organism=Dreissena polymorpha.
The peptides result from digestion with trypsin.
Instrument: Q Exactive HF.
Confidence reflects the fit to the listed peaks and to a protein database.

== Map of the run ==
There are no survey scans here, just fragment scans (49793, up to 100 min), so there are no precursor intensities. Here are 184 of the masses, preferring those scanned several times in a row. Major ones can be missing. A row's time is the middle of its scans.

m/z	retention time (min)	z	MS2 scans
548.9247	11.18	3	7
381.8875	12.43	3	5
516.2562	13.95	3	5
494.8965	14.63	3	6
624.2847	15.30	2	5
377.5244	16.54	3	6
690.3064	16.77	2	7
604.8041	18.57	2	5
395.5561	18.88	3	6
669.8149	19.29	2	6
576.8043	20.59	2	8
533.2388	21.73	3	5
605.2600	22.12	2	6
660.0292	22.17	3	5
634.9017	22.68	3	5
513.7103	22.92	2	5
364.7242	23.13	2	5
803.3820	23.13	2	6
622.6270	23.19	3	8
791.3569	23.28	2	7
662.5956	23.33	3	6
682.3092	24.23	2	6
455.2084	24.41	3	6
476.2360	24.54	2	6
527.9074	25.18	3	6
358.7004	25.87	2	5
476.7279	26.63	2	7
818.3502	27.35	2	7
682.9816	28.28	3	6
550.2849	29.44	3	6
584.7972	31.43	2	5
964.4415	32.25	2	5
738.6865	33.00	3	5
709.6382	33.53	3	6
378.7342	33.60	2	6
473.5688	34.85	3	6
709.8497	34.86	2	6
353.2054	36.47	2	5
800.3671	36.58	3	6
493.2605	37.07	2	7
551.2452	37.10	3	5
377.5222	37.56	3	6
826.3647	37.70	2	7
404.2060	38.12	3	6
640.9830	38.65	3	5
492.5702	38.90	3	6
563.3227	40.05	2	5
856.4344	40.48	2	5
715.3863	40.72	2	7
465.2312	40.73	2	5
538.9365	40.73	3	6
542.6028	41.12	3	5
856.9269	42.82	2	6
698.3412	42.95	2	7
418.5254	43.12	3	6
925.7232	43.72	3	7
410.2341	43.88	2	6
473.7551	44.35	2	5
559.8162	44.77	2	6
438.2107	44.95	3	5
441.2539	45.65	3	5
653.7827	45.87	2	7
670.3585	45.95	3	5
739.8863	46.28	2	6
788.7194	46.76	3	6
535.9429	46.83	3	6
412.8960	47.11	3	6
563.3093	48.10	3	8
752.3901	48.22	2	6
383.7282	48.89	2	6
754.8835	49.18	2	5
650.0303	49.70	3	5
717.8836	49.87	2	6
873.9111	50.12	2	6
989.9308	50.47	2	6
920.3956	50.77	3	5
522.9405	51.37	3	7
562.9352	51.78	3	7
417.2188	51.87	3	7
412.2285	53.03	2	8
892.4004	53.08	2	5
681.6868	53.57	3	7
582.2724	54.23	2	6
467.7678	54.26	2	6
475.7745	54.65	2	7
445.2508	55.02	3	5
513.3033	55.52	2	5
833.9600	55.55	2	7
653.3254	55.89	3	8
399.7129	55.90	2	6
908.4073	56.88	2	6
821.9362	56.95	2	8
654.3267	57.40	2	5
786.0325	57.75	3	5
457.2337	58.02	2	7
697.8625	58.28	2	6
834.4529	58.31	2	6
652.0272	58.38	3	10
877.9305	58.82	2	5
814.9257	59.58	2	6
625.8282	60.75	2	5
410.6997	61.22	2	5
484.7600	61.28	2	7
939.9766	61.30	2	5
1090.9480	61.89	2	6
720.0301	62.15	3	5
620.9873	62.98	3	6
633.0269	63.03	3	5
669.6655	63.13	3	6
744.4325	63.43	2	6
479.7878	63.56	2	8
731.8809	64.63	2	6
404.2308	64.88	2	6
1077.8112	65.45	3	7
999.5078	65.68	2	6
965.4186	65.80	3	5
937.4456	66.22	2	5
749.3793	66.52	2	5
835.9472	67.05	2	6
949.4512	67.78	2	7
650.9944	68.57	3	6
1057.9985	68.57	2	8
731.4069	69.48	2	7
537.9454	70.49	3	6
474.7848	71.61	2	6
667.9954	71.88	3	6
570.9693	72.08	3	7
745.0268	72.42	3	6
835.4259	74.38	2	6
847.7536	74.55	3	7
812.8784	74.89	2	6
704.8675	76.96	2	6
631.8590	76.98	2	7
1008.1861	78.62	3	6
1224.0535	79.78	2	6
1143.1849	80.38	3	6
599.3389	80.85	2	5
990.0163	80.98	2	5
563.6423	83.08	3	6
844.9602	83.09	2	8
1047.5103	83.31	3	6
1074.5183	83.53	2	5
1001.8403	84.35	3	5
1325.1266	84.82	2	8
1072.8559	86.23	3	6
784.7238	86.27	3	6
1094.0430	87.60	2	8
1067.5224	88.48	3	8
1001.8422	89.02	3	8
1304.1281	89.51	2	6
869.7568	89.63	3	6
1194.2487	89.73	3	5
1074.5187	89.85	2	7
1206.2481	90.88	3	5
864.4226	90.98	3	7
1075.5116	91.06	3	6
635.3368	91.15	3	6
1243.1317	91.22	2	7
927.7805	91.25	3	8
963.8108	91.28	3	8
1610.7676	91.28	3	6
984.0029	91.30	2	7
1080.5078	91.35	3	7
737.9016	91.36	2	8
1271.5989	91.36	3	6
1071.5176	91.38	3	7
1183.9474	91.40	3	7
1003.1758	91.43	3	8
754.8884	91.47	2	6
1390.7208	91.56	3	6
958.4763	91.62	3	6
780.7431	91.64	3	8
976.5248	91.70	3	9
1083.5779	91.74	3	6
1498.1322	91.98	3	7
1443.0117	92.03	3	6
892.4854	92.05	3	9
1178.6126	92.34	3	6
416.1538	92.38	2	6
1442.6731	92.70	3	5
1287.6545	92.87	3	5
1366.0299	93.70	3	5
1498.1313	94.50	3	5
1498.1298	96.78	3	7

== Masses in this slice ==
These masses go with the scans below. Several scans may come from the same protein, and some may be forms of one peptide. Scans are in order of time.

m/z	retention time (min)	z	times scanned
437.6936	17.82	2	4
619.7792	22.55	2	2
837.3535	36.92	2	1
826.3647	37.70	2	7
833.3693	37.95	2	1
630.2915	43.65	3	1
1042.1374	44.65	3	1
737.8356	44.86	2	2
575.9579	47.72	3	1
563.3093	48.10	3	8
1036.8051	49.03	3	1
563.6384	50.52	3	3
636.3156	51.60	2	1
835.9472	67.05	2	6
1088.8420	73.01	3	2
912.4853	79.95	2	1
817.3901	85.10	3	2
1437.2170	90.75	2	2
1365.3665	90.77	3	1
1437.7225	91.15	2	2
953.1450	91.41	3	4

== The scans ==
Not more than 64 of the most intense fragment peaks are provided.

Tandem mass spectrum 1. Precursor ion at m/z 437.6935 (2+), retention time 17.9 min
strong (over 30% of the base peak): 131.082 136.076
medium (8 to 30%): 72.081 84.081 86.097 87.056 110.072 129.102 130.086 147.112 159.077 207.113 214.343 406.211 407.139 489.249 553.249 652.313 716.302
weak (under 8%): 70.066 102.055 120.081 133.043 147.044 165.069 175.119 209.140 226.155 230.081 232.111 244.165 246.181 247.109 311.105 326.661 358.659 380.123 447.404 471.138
Marked peaks: y1+ (147.112), y2+ (246.181), y3+ (406.211), y4+ (553.249), y5+ (716.302), y5++ (358.659), b2+ (159.077), y1-H2O+ (129.102), y1-NH3+ (130.086), y4-CH4SO+ (489.249), y5-CH4SO+ (652.313), y5-CH4SO++ (326.661), a2+ (131.082), int. YM(ox) (311.105), int. M(ox)C(cam)V (407.139), int. YM(ox)C(cam) (471.138), imm V (72.081), imm K-NH3 (84.081), imm C(cam) (133.043), imm Y (136.076)
Candidate: SAYM(ox)C(cam)VK (0.99)

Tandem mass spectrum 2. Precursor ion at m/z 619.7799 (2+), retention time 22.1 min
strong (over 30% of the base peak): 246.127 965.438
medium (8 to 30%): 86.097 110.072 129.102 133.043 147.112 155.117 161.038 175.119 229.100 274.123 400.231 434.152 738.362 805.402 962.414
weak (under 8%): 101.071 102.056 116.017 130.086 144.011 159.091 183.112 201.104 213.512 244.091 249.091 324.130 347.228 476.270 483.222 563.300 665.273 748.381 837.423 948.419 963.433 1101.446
Marked peaks: y1+ (147.112), y3+ (347.228), y4+ (476.270), y5+ (563.300), y7+ (748.381), y8+ (805.402), y9+ (965.438), y9++ (483.222), b2+ (274.123), b3+ (434.152), y1-H2O+ (129.102), y1-NH3+ (130.086), y9-NH3+ (948.419), a1+ (133.043), a2+ (246.127), imm L/I (86.097), imm Q (101.071), imm E (102.056)
Candidate: C(cam)LC(cam)GGQSETVK (0.99)

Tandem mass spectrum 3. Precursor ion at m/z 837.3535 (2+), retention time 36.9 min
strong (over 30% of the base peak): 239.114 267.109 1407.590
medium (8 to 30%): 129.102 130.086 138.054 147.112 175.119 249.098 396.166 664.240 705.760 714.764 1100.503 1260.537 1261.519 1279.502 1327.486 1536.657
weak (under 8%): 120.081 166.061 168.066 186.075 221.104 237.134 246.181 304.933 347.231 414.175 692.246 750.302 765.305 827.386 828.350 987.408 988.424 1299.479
Marked peaks: y1+ (147.112), y2+ (246.181), y3+ (347.231), y8+ (827.386), y9+ (987.408), y10+ (1100.503), y11+ (1260.537), y12+ (1407.590), y13+ (1536.657), b2+ (267.109), b3+ (414.175), b11+ (1327.486), b11++ (664.240), b12++ (714.764), y1-H2O+ (129.102), y1-NH3+ (130.086), b2-H2O+ (249.098), b3-H2O+ (396.166), b12-H2O++ (705.760), a2+ (239.114), a11+ (1299.479), precursor-H2O++ (828.350), imm F (120.081)
Candidate: HEFC(cam)LC(cam)GGQSETVK + a sodium ion in place of a proton (+21.982 Da) (site open) (0.90)

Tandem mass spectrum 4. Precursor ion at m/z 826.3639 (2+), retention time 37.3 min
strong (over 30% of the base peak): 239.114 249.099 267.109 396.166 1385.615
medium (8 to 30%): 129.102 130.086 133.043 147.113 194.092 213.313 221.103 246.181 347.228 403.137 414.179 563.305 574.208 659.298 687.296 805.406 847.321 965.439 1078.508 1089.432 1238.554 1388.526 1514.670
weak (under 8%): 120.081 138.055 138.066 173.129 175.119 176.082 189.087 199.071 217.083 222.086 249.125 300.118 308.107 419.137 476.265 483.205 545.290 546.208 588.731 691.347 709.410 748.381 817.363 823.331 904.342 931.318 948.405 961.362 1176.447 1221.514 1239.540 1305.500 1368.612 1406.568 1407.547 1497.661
Relative to scan 3, the neutral mass is about 21.98 Da lighter. The peaks in common include scan 3's b2+, b3+, y1+, y2+ and y3+. Moved by the same mass: scan 3's b11+ to 1305.500, y8+ to 805.406, y9+ to 965.439, y10+ to 1078.508, y11+ to 1238.554.
Marked peaks: y1+ (147.113), y2+ (246.181), y3+ (347.228), y4+ (476.265), y5+ (563.305), y7+ (748.381), y8+ (805.406), y9+ (965.439), y10+ (1078.508), y11+ (1238.554), y12+ (1385.615), y13+ (1514.670), b2+ (267.109), b3+ (414.179), b4+ (574.208), b5+ (687.296), b6+ (847.321), b7+ (904.342), b8+ (961.362), b9+ (1089.432), b10+ (1176.447), b10++ (588.731), b11+ (1305.500), b12+ (1406.568), y1-H2O+ (129.102), y1-NH3+ (130.086), y5-H2O+ (545.290), y9-NH3+ (948.405), y11-NH3+ (1221.514), y12-NH3+ (1368.612), y13-NH3+ (1497.661), b2-H2O+ (249.099), b3-H2O+ (396.166), b12-H2O+ (1388.526), a2+ (239.114), a5+ (659.298), precursor-H2O++ (817.363), int. SE-CO (189.087), int. SE-H2O (199.071), int. SE (217.083), int. FC(cam) (308.107), int. C(cam)GGQ (403.137), imm F (120.081), imm C(cam) (133.043)
Candidate: HEFC(cam)LC(cam)GGQSETVK (0.99)

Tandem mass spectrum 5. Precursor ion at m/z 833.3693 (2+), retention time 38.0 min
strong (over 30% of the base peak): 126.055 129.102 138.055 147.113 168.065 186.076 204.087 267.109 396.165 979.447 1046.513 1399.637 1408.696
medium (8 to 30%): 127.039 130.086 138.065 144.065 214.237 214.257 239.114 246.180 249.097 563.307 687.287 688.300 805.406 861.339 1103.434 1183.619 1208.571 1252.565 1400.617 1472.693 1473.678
Relative to scan 4, this peptide measures about 14.01 Da heavier. Recurring here: scan 4's b2+, b5+, y1+, y2+, y5+ and y8+. Shifted by that mass: scan 4's b6+ to 861.339, b9+ to 1103.434, y9+ to 979.447, y11+ to 1252.565, y12+ to 1399.637.
Marked peaks: y1+ (147.113), y2+ (246.180), y5+ (563.307), y8+ (805.406), y9+ (979.447), y11+ (1252.565), y12+ (1399.637), b2+ (267.109), b5+ (687.287), b6+ (861.339), b9+ (1103.434), y1-H2O+ (129.102), y1-NH3+ (130.086), b2-H2O+ (249.097), b3-H2O+ (396.165), a2+ (239.114)
Candidate: HEFC(cam)LC(pam)GGQSETVK (0.90)

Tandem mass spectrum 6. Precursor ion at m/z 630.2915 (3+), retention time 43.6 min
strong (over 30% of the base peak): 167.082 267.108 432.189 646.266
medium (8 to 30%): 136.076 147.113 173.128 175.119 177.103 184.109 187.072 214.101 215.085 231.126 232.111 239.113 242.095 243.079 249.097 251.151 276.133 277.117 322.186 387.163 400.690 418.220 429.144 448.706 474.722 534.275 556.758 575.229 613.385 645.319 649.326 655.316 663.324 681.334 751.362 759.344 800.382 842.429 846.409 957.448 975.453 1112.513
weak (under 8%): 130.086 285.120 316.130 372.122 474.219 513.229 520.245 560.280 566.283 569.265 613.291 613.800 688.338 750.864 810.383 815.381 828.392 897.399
Marked peaks: y3+ (432.189), y4+ (560.280), y6+ (688.338), y8+ (846.409), y9+ (975.453), y10+ (1112.513), y10++ (556.758), y11++ (613.291), y14++ (750.864), y15++ (815.381), y2-H2O+ (277.117), y8-H2O+ (828.392), y9-H2O+ (957.448), b2-H2O+ (242.095), b2-NH3+ (243.079), b3-NH3+ (372.122), b4-NH3+ (429.144), b5-H2O+ (575.229), b6-H2O+ (646.266), b7-H2O+ (759.344), b8-NH3+ (897.399), b8-H2O++ (448.706), b9-H2O++ (513.229), a2+ (232.111), int. GFA (276.133), int. ALH (322.186)
Candidate: QMEGFALHEGTGAKHEF (0.99)

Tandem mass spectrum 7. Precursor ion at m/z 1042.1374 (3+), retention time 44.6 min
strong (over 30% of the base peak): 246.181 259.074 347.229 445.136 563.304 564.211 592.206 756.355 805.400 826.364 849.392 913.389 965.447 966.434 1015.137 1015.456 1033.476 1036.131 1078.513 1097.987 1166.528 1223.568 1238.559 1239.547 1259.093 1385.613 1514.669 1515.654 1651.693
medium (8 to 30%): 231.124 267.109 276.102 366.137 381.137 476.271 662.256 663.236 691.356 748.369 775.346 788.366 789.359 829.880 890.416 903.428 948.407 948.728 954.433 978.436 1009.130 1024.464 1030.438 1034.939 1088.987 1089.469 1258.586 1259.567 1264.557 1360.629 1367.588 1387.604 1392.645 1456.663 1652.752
Compared with scan 4, this peptide measures about 1472.68 Da heavier. The peaks in common include that scan's y5+, y7+, y8+, y9+, y10+, y11+, y12+ and y13+.
Marked peaks: y2+ (246.181), y3+ (347.229), y4+ (476.271), y5+ (563.304), y6+ (691.356), y7+ (748.369), y8+ (805.400), y9+ (965.447), y10+ (1078.513), y11+ (1238.559), y12+ (1385.613), y13+ (1514.669), y14+ (1651.693), y14++ (826.364), y15++ (890.416), y17++ (954.433), y19++ (1033.476), y20++ (1097.987), y21++ (1166.528), y23++ (1258.586), y25++ (1360.629), b2+ (276.102), y8-NH3+ (788.366), y9-NH3+ (948.407), y12-H2O+ (1367.588), y19-H2O++ (1024.464), y20-H2O++ (1088.987), y20-NH3++ (1089.469), b2-NH3+ (259.074), b4-NH3+ (445.136), b5-NH3+ (592.206), b6-H2O+ (662.256), b6-NH3+ (663.236), b7-H2O+ (775.346), b8-NH3+ (913.389), b14-NH3+ (1456.663), precursor-H2O+++ (1036.131), int. HE (267.109), y23++ M+1 (1259.093)
Candidate: QM(ox)EGFALHEGTGAKHEFC(cam)LC(cam)GGQSETVK (0.99)

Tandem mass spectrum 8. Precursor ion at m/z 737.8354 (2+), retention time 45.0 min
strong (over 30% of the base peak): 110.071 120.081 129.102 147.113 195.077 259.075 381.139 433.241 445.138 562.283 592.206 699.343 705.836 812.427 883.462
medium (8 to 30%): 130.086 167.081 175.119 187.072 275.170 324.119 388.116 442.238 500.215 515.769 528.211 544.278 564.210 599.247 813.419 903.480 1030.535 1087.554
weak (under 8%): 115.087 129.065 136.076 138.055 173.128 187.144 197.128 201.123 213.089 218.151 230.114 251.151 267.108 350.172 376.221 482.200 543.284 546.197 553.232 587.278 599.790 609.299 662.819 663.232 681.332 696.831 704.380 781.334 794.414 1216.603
Marked peaks: y1+ (147.113), y2+ (218.151), y3+ (275.170), y4+ (376.221), y5+ (433.241), y6+ (562.283), y7+ (699.343), y7++ (350.172), y8+ (812.427), y9+ (883.462), y9++ (442.238), y10+ (1030.535), y10++ (515.769), y11+ (1087.554), y11++ (544.278), y12+ (1216.603), b2+ (259.075), b3+ (388.116), b4+ (445.138), b5+ (592.206), y1-H2O+ (129.102), y1-NH3+ (130.086), y2-NH3+ (201.123), y7-H2O+ (681.332), y8-H2O+ (794.414), y12-H2O++ (599.790), b2-CH4SO+ (195.077), b3-CH4SO+ (324.119), b4-CH4SO+ (381.139), b5-CH4SO+ (528.211), b6-CH4SO+ (599.247), a5+ (564.210), precursor-CH4SO++ (705.836), int. GA (129.065), int. EG (187.072), int. TGA (230.114), int. LH (251.151), int. HE (267.108), imm H (110.071), imm F (120.081)
Candidate: (pyro)-QM(ox)EGFALHEGTGAK (0.99)

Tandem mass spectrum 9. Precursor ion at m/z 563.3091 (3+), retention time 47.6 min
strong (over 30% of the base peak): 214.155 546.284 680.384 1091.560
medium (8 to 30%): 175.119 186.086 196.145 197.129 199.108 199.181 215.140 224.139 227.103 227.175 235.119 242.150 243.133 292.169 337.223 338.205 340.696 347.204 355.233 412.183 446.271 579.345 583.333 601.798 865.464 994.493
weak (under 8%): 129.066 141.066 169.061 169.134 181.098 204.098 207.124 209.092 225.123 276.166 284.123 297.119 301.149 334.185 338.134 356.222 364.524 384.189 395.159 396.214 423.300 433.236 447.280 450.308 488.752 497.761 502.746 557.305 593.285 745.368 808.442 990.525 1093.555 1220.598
Marked peaks: y1+ (175.119), y2+ (276.166), y3+ (347.204), y4+ (446.271), y5+ (583.333), y5++ (292.169), y6+ (680.384), y6++ (340.696), y7+ (808.442), y8+ (865.464), y8++ (433.236), y9++ (497.761), y10+ (1091.560), y10++ (546.284), y11+ (1220.598), b2+ (242.150), b3+ (355.233), y7-NH3++ (396.214), y9-H2O++ (488.752), y11-H2O++ (601.798), b2-H2O+ (224.139), b2-NH3+ (225.123), b3-H2O+ (337.223), b3-NH3+ (338.205), b4-H2O+ (450.308), b5-H2O+ (579.345), b9-H2O+ (990.525), a2+ (214.155), precursor-H2O+++ (557.305), int. GQ (186.086), int. EP-CO (199.108), int. LL-CO (199.181), int. PH-CO (207.124), int. EP-H2O (209.092), int. IE-CO (215.140), int. EP (227.103), int. LL (227.175), int. PH (235.119), int. IE (243.133), int. PEG (284.123), int. PHV (334.185), int. PEGQ (412.183)
Candidate: QLLIEPEGQPHVATR (0.99)

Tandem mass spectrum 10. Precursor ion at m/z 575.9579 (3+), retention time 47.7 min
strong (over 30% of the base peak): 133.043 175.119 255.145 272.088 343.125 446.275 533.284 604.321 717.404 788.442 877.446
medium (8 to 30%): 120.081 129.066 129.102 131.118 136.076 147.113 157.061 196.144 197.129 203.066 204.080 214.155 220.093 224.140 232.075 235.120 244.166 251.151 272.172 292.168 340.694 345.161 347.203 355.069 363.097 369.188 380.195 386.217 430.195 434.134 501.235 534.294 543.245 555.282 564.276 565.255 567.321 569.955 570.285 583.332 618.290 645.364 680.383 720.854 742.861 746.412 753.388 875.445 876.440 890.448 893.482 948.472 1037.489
Against scan 9, this peptide measures about 37.95 Da heavier. Recurring here: scan 9's y1+, y3+, y4+, y5+, y5++, y6+ and y6++. Shifted by that mass, divided by the ion's charge: that scan's y10++ to 565.255.
Marked peaks: y1+ (175.119), y3+ (347.203), y4+ (446.275), y5+ (583.332), y5++ (292.168), y6+ (680.383), y6++ (340.694), y10++ (565.255), y13++ (742.861), b2-H2O+ (224.140), a2+ (214.155), precursor-H2O+++ (569.955), precursor-NH3+++ (570.285)
Candidate: QLLIEPEGQPHVATR with a calcium ion in place of two protons (+37.947 Da) (unlocalised) (0.90)

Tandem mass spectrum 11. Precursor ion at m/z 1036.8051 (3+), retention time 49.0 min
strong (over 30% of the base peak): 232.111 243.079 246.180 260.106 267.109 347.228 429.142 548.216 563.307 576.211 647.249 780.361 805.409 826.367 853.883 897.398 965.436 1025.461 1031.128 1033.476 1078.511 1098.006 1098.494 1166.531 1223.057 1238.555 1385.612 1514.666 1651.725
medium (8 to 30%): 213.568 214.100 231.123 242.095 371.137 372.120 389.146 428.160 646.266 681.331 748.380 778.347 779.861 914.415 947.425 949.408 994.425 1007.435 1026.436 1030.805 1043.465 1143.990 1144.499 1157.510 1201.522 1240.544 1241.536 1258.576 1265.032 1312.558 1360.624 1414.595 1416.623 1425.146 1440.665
Against scan 7, this peptide measures about 16.00 Da lighter. The peaks in common include scan 7's y12+, y13+, y14+, y14++, y19++, y20++, y21++ and y25++. Shifted by that mass: that scan's b2+ to 260.106.
Marked peaks: y2+ (246.180), y3+ (347.228), y5+ (563.307), y7+ (748.380), y8+ (805.409), y9+ (965.436), y10+ (1078.511), y11+ (1238.555), y12+ (1385.612), y13+ (1514.666), y14+ (1651.725), y14++ (826.367), y19++ (1033.476), y20++ (1098.006), y21++ (1166.531), y22++ (1223.057), y25++ (1360.624), y26++ (1425.146), b2+ (260.106), b3+ (389.146), b8+ (914.415), b9+ (1043.465), b11+ (1201.522), b12+ (1258.576), y9-H2O+ (947.425), y21-H2O++ (1157.510), y26-NH3++ (1416.623), b2-H2O+ (242.095), b2-NH3+ (243.079), b3-H2O+ (371.137), b3-NH3+ (372.120), b4-H2O+ (428.160), b4-NH3+ (429.142), b5-NH3+ (576.211), b6-H2O+ (646.266), b6-NH3+ (647.249), b8-NH3+ (897.398), b9-H2O+ (1025.461), b9-NH3+ (1026.436), b12-H2O+ (1240.544), b12-NH3+ (1241.536), b13-NH3+ (1312.558), b14-NH3+ (1440.665), b16-NH3++ (853.883), b18-NH3++ (1007.435), b20-NH3++ (1143.990), b23-NH3++ (1265.032), a2+ (232.111), precursor-H2O+++ (1030.805), precursor-NH3+++ (1031.128), int. HE (267.109), b20-NH3++ M+1 (1144.499)
Candidate: QMEGFALHEGTGAKHEFC(cam)LC(cam)GGQSETVK (0.99)

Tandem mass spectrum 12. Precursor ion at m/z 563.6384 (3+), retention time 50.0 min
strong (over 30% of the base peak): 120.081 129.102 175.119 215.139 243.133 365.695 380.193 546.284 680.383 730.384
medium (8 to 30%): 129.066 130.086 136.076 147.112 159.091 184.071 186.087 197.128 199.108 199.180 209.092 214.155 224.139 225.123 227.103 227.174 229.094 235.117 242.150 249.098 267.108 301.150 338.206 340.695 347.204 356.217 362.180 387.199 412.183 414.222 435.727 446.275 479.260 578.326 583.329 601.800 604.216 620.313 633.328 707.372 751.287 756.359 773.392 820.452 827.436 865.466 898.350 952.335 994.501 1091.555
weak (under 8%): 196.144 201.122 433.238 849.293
Relative to scan 9, the neutral mass is about 0.99 Da heavier. Shared peaks include scan 9's y4+, y5+, y6+, y6++, y8+, y8++, y10+ and y10++. Shifted by that mass: scan 9's b2+ to 243.133, b3+ to 356.217.
Marked peaks: y1+ (175.119), y3+ (347.204), y4+ (446.275), y5+ (583.329), y6+ (680.383), y6++ (340.695), y8+ (865.466), y8++ (433.238), y9+ (994.501), y10+ (1091.555), y10++ (546.284), b2+ (243.133), b3+ (356.217), b13++ (707.372), y11-H2O++ (601.800), b2-H2O+ (225.123), b3-H2O+ (338.206), a2+ (215.139), int. PEGQ (412.183)
Candidate: Q(deam)LLIEPEGQPHVATR (0.80); or QLLIEPEGQPHVATR at M+1 (0.05); or none of these (0.15)
The 1 Da shift has two readings: isotope or deamidation.

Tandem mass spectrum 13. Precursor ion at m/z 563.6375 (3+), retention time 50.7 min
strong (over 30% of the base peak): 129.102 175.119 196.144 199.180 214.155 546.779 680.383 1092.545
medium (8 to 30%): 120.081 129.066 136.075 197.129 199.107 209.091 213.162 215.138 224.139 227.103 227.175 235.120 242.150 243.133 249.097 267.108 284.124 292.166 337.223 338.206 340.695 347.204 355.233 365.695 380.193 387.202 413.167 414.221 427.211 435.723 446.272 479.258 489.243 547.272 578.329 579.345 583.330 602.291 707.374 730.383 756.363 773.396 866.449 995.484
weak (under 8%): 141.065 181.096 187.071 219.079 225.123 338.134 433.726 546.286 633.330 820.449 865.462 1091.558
Relative to scan 9, the neutral mass is about 0.99 Da heavier. Shared peaks include scan 9's b3+, y1+, y3+, y4+, y5+, y5++, y6+ and y6++. Moved by the same mass, divided by the ion's charge: scan 9's y8+ to 866.449, y8++ to 433.726, y10+ to 1092.545, y10++ to 546.779.
Marked peaks: y1+ (175.119), y3+ (347.204), y4+ (446.272), y5+ (583.330), y5++ (292.166), y6+ (680.383), y6++ (340.695), y8+ (866.449), y8++ (433.726), y9+ (995.484), y10+ (1092.545), y10++ (546.779), b2+ (242.150), b3+ (355.233), b13++ (707.374), y9-H2O++ (489.243), y11-H2O++ (602.291), b2-H2O+ (224.139), b2-NH3+ (225.123), b3-H2O+ (337.223), b3-NH3+ (338.206), b5-H2O+ (579.345), a2+ (214.155), int. EG (187.071), int. EP-CO (199.107), int. LL-CO (199.180), int. EP-H2O (209.091), int. IE-CO (215.138), int. EP (227.103), int. LL (227.175), int. PH (235.120), int. IE (243.133), int. PEG (284.124), int. EPEG (413.167)
Candidate: QLLIEPEGQ(deam)PHVATR (0.98)

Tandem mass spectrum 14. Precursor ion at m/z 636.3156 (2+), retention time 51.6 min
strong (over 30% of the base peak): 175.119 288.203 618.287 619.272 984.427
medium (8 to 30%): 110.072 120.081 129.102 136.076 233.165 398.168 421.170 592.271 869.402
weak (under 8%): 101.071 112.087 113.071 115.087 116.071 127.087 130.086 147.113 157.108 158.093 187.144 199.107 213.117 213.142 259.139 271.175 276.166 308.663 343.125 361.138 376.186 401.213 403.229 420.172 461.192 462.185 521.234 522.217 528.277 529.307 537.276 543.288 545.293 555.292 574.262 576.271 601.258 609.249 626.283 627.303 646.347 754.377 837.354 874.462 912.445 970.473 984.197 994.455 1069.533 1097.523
Marked peaks: y1+ (175.119), y2+ (288.203), y3+ (403.229), y5+ (646.347), y7+ (874.462), b3+ (398.168), b5+ (626.283), b6+ (754.377), b7+ (869.402), b8+ (984.427), b9+ (1097.523), y1-H2O+ (157.108), y1-NH3+ (158.093), y2-NH3+ (271.175), y8-NH3+ (994.455), a2+ (233.165), precursor-H2O++ (627.303), imm R-NH3 (112.087), imm F (120.081)
Candidate: FIDIDKDDLR + a sodium ion in place of a proton (+21.982 Da) (site open) (0.90)

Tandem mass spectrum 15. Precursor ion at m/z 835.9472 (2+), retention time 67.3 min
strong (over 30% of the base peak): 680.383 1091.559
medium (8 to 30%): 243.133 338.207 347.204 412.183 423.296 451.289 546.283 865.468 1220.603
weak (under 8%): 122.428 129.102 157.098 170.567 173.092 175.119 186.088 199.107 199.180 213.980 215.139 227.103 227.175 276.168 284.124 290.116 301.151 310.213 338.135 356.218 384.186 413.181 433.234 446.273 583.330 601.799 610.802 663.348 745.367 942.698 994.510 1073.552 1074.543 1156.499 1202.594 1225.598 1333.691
Relative to scan 9, this peptide measures about 17.03 Da lighter. The peaks in common include scan 9's y4+, y5+, y6+, y8+, y8++, y10+, y10++ and y11+. Shifted by that mass: that scan's b3+ to 338.207.
Marked peaks: y1+ (175.119), y2+ (276.168), y3+ (347.204), y4+ (446.273), y5+ (583.330), y6+ (680.383), y8+ (865.468), y8++ (433.234), y9+ (994.510), y10+ (1091.559), y10++ (546.283), y11+ (1220.603), y11++ (610.802), y12+ (1333.691), b3+ (338.207), b4+ (451.289), y6-NH3+ (663.348), y10-H2O+ (1073.552), y10-NH3+ (1074.543), y11-H2O+ (1202.594), y11-H2O++ (601.799), a3+ (310.213), a4+ (423.296), int. AT (173.092), int. GQ (186.088), int. EP-CO (199.107), int. LL-CO (199.180), int. IE-CO (215.139), int. EP (227.103), int. LL (227.175), int. IE (243.133), int. PEG (284.124), int. LIE (356.218), int. PEGQ (412.183)
Candidate: (pyro)-QLLIEPEGQPHVATR (0.99)

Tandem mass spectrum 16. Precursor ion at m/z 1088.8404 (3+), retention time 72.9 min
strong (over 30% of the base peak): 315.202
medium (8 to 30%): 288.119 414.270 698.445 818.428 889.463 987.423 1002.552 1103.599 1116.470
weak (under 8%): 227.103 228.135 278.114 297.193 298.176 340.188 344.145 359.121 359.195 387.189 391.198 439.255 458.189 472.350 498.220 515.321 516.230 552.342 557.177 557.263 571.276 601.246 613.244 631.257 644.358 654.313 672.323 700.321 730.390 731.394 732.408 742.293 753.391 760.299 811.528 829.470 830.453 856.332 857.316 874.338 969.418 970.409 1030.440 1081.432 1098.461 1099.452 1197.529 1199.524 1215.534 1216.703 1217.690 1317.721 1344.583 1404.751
Marked peaks: y3+ (315.202), y4+ (414.270), y5+ (515.321), y6+ (644.358), y7+ (731.394), y8+ (818.428), y9+ (889.463), y10+ (1002.552), y11+ (1103.599), y13+ (1317.721), y14+ (1404.751), b3+ (288.119), b4+ (387.189), b5+ (516.230), b6+ (631.257), b7+ (760.299), b8+ (874.338), b9+ (987.423), b10+ (1116.470), b11+ (1215.534), b12+ (1344.583), y3-H2O+ (297.193), y3-NH3+ (298.176), b5-H2O+ (498.220), b6-H2O+ (613.244), b7-H2O+ (742.293), b8-H2O+ (856.332), b8-NH3+ (857.316), b9-H2O+ (969.418), b9-NH3+ (970.409), b10-H2O+ (1098.461), b10-NH3+ (1099.452), b11-H2O+ (1197.529), a4+ (359.195), int. NL (228.135), int. DVE (344.145), int. DEN (359.121), int. VEND (458.189)
Candidate: TADVEDENLEVENDDTASTLTIASSETVPAK (0.99)

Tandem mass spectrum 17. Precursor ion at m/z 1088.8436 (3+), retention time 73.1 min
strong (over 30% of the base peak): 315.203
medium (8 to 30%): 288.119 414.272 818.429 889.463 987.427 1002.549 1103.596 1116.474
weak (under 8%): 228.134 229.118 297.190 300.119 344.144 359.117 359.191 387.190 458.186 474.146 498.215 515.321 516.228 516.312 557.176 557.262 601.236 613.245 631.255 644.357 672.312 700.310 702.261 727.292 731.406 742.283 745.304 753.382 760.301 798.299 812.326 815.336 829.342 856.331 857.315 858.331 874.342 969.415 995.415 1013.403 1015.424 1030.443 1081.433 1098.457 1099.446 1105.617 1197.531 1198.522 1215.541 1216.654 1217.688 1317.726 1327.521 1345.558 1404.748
Same precursor as scan 16 and at about the same time. Shared peaks include scan 16's y5+, y6+, y8+, y9+, y10+, y11+, y13+ and y14+.
Marked peaks: y3+ (315.203), y4+ (414.272), y5+ (515.321), y6+ (644.357), y8+ (818.429), y9+ (889.463), y10+ (1002.549), y11+ (1103.596), y13+ (1317.726), y14+ (1404.748), b3+ (288.119), b4+ (387.190), b5+ (516.228), b6+ (631.255), b7+ (760.301), b8+ (874.342), b9+ (987.427), b10+ (1116.474), b11+ (1215.541), y3-H2O+ (297.190), b5-H2O+ (498.215), b6-H2O+ (613.245), b7-H2O+ (742.283), b8-H2O+ (856.331), b8-NH3+ (857.315), b9-H2O+ (969.415), b10-H2O+ (1098.457), b10-NH3+ (1099.446), b11-H2O+ (1197.531), b11-NH3+ (1198.522), a4+ (359.191), int. NL (228.134), int. VE (229.118), int. DVE (344.144), int. DEN (359.117), int. VEND (458.186), int. ENDD (474.146)
Candidate: TADVEDENLEVENDDTASTLTIASSETVPAK (0.99)

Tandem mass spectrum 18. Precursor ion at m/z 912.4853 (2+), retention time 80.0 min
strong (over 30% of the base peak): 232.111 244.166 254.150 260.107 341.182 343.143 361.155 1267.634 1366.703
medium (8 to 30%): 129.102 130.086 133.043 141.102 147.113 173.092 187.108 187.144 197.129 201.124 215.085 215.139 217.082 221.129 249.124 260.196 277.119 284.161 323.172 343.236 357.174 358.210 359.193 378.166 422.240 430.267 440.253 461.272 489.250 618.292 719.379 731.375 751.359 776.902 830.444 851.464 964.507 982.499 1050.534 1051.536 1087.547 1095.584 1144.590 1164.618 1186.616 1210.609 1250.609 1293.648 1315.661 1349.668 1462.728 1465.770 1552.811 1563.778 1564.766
Marked peaks: no ion series assigned
Candidate: unassigned

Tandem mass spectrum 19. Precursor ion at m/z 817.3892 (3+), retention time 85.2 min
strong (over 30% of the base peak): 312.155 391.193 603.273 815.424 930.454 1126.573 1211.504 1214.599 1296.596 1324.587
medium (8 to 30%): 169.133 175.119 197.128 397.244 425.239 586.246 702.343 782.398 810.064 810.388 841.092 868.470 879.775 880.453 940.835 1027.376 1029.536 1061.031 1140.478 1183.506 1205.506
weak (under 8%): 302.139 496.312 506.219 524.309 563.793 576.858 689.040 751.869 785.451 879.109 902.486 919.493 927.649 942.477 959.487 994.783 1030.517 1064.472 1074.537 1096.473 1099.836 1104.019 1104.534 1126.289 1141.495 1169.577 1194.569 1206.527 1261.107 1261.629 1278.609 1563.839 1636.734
Marked peaks: y1+ (175.119), y3+ (391.193), y4+ (506.219), y5+ (603.273), y5++ (302.139), y6+ (702.343), y7+ (815.424), y8+ (930.454), y10+ (1126.573), y10++ (563.793), y17++ (959.487), b10+ (1027.376), b11+ (1140.478), b12+ (1211.504), b13+ (1324.587), y5-NH3+ (586.246), a12+ (1183.506), a13+ (1296.596), int. PV-CO (169.133), int. PV (197.128), int. PVD (312.155), int. LPVD (425.239), int. PVDLV (524.309)
Candidate: GGESDSETIELALPVDLVPDSER plus a sodium ion in place of a proton (+21.982 Da), site not determined (0.90)

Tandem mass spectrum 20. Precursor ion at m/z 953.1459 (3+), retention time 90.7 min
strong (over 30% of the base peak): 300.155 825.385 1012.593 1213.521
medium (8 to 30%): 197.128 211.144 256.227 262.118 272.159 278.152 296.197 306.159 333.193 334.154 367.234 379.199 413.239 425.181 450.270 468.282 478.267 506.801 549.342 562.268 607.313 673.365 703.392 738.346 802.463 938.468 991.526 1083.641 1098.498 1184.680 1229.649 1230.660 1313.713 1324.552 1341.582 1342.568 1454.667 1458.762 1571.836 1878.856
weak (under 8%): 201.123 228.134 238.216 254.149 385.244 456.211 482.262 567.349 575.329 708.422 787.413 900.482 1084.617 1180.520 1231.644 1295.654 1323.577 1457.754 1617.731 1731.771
Marked peaks: y2+ (278.152), y3+ (379.199), y4+ (478.267), y5+ (607.313), y6+ (738.346), y7+ (825.385), y8+ (938.468), y9+ (1098.498), y10+ (1213.521), y11+ (1341.582), y12+ (1454.667), y13+ (1617.731), y14+ (1731.771), y15+ (1878.856), b3+ (300.155), b4+ (413.239), b7+ (708.422), y11-H2O+ (1323.577), y11-NH3+ (1324.552), a3+ (272.159), a4+ (385.244), int. PVV (296.197), int. PVVA (367.234), int. FNY (425.181), int. PVVAT (468.282), int. PVVATV (567.349)
Candidate: GEILPVVATVFNYLQDC(cam)ISMEVTMK (0.99)

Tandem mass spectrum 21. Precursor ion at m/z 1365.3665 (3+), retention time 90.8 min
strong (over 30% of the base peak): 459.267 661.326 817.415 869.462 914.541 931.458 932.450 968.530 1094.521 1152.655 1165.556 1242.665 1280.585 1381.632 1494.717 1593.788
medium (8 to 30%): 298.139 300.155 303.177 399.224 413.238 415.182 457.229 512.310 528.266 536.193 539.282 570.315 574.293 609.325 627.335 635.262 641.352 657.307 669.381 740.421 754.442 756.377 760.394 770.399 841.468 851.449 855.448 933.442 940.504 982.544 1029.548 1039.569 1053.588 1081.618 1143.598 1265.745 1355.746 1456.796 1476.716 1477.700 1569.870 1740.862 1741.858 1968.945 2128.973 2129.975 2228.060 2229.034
Marked peaks: y2+ (303.177), y4+ (459.267), y5+ (574.293), y6+ (661.326), y7+ (760.394), y8+ (817.415), y9+ (931.458), y10+ (1094.521), y11+ (1165.556), y12+ (1280.585), y13+ (1381.632), y14+ (1494.717), y15+ (1593.788), y16+ (1740.862), y18+ (1968.945), y19+ (2128.973), y20+ (2228.060), b4+ (399.224), b5+ (512.310), b6+ (627.335), b7+ (740.421), b8+ (869.462), b9+ (968.530), b10+ (1081.618), b11+ (1152.655), b12+ (1265.745), y9-H2O++ (457.229), y14-H2O+ (1476.716), y14-NH3+ (1477.700), b6-H2O+ (609.325), b8-H2O+ (851.449), a8+ (841.468), int. LGE (300.155), int. LGEI (413.238), int. GEID (415.182), int. C(cam)NNF (536.193), y16+ M+1 (1741.858), y19+ M+1 (2129.975)
Candidate: VLGEIDLEVIALSTVNTVVC(cam)NNFVLTDAYNGVSDGVQR (0.99)

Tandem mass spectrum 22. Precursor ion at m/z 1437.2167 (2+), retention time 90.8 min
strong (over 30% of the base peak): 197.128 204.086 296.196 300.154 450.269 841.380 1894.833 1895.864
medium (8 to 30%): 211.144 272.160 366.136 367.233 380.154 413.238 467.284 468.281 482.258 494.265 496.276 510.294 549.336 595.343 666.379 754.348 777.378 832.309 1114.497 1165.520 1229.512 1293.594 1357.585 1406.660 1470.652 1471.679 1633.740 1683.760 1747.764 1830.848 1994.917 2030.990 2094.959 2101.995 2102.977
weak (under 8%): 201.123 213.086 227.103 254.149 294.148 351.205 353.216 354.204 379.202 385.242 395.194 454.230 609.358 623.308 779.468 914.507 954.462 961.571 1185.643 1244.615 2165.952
Compared with scan 20, the neutral mass is about 16.00 Da heavier. Recurring here: scan 20's b3+ and b4+. Moved by the same mass: that scan's y2+ to 294.148, y3+ to 395.194, y4+ to 494.265, y5+ to 623.308, y6+ to 754.348.
Marked peaks: y2+ (294.148), y3+ (395.194), y4+ (494.265), y5+ (623.308), y6+ (754.348), y7+ (841.380), y8+ (954.462), y9+ (1114.497), y10+ (1229.512), y11+ (1357.585), y12+ (1470.652), y13+ (1633.740), y14+ (1747.764), y15+ (1894.833), y17+ (2094.959), y18+ (2165.952), b3+ (300.154), b4+ (413.238), b5+ (510.294), b6+ (609.358), b8+ (779.468), y7-CH4SO+ (777.378), y10-CH4SO+ (1165.520), y12-CH4SO+ (1406.660), y14-CH4SO+ (1683.760), y15-CH4SO+ (1830.848), y18-CH4SO+ (2101.995), b10-H2O+ (961.571), a3+ (272.160), a4+ (385.242), int. PVV (296.196), int. PVVA (367.233), int. PVVAT (468.281)
Candidate: GEILPVVATVFNYLQDC(cam)ISMEVTM(ox)K (0.99)

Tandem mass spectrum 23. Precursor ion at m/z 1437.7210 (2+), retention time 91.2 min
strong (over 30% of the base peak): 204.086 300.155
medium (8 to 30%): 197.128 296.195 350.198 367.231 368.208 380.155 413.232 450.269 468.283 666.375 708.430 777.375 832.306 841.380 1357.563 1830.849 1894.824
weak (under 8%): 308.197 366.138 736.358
Marked peaks: y7+ (841.380), y11+ (1357.563), y15+ (1894.824), b3+ (300.155), b4+ (413.232), b7+ (708.430), y7-CH4SO+ (777.375), int. PVV (296.195), int. PVVA (367.231), int. PVVAT (468.283)
Candidate: GEILPVVATVFNYLQDC(cam)ISM(ox)EVTMK at M+1 (0.50); or GEILPVVATVFNYLQDC(cam)ISMEVTM(ox)K at M+1 (0.40)
Too few site-determining ions to place the modification firmly.

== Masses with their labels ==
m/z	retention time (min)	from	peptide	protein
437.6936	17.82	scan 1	SAYM(ox)C(cam)VK	Alpha-2-macroglobulin (A0A9D4K7I7)
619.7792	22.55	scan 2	C(cam)LC(cam)GGQSETVK	Alpha-2-macroglobulin (A0A9D4K7I7)
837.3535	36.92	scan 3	HEFC(cam)LC(cam)GGQSETVK with a sodium ion in place of a proton (+21.982 Da) (unlocalised)	Alpha-2-macroglobulin (A0A9D4K7I7)
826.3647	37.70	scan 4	HEFC(cam)LC(cam)GGQSETVK	Alpha-2-macroglobulin (A0A9D4K7I7)
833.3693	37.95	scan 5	HEFC(cam)LC(pam)GGQSETVK	Alpha-2-macroglobulin (A0A9D4K7I7)
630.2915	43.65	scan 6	QMEGFALHEGTGAKHEF	Alpha-2-macroglobulin (A0A9D4K7I7)
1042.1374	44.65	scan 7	QM(ox)EGFALHEGTGAKHEFC(cam)LC(cam)GGQSETVK	Alpha-2-macroglobulin (A0A9D4K7I7)
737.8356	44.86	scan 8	(pyro)-QM(ox)EGFALHEGTGAK	Alpha-2-macroglobulin (A0A9D4K7I7)
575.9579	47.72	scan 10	QLLIEPEGQPHVATR with a calcium ion in place of two protons (+37.947 Da) (unlocalised)	Alpha-2-macroglobulin (A0A9D4K7I7)
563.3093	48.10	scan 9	QLLIEPEGQPHVATR	Alpha-2-macroglobulin (A0A9D4K7I7)
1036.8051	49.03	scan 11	QMEGFALHEGTGAKHEFC(cam)LC(cam)GGQSETVK	Alpha-2-macroglobulin (A0A9D4K7I7)
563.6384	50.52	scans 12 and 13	QLLIEPEGQ(deam)PHVATR	Alpha-2-macroglobulin (A0A9D4K7I7)
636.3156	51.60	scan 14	FIDIDKDDLR with a sodium ion in place of a proton (+21.982 Da); the site is not settled	Alpha-2-macroglobulin (A0A9D4K7I7)
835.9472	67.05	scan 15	(pyro)-QLLIEPEGQPHVATR	Alpha-2-macroglobulin (A0A9D4K7I7)
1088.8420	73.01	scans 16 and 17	TADVEDENLEVENDDTASTLTIASSETVPAK	Alpha-2-macroglobulin (A0A9D4K7I7)
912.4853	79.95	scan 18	no label	-
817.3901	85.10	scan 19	GGESDSETIELALPVDLVPDSER, carrying a sodium ion in place of a proton (+21.982 Da) at an undetermined site	Alpha-2-macroglobulin (A0A9D4K7I7)
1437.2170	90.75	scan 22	GEILPVVATVFNYLQDC(cam)ISMEVTM(ox)K	Alpha-2-macroglobulin (A0A9D4K7I7)
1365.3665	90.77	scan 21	VLGEIDLEVIALSTVNTVVC(cam)NNFVLTDAYNGVSDGVQR	Alpha-2-macroglobulin (A0A9D4K7I7)
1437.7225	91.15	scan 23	GEILPVVATVFNYLQDC(cam)ISM(ox)EVTMK at M+1 (site uncertain)	Alpha-2-macroglobulin (A0A9D4K7I7)
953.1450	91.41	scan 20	GEILPVVATVFNYLQDC(cam)ISMEVTMK	Alpha-2-macroglobulin (A0A9D4K7I7)

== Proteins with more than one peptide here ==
- Scans 1, 2, 3, 4, 5, 6, 7, 8, 9, 10, 11, 12, 13, 14, 15, 16, 17, 19, 20, 21, 22 and 23: 12 peptides of Alpha-2-macroglobulin (DPMN_107739, A0A9D4K7I7). These scans cover residues 841-871, 949-1001, 1008-1090 and 1201-1210 of its 1786 residues.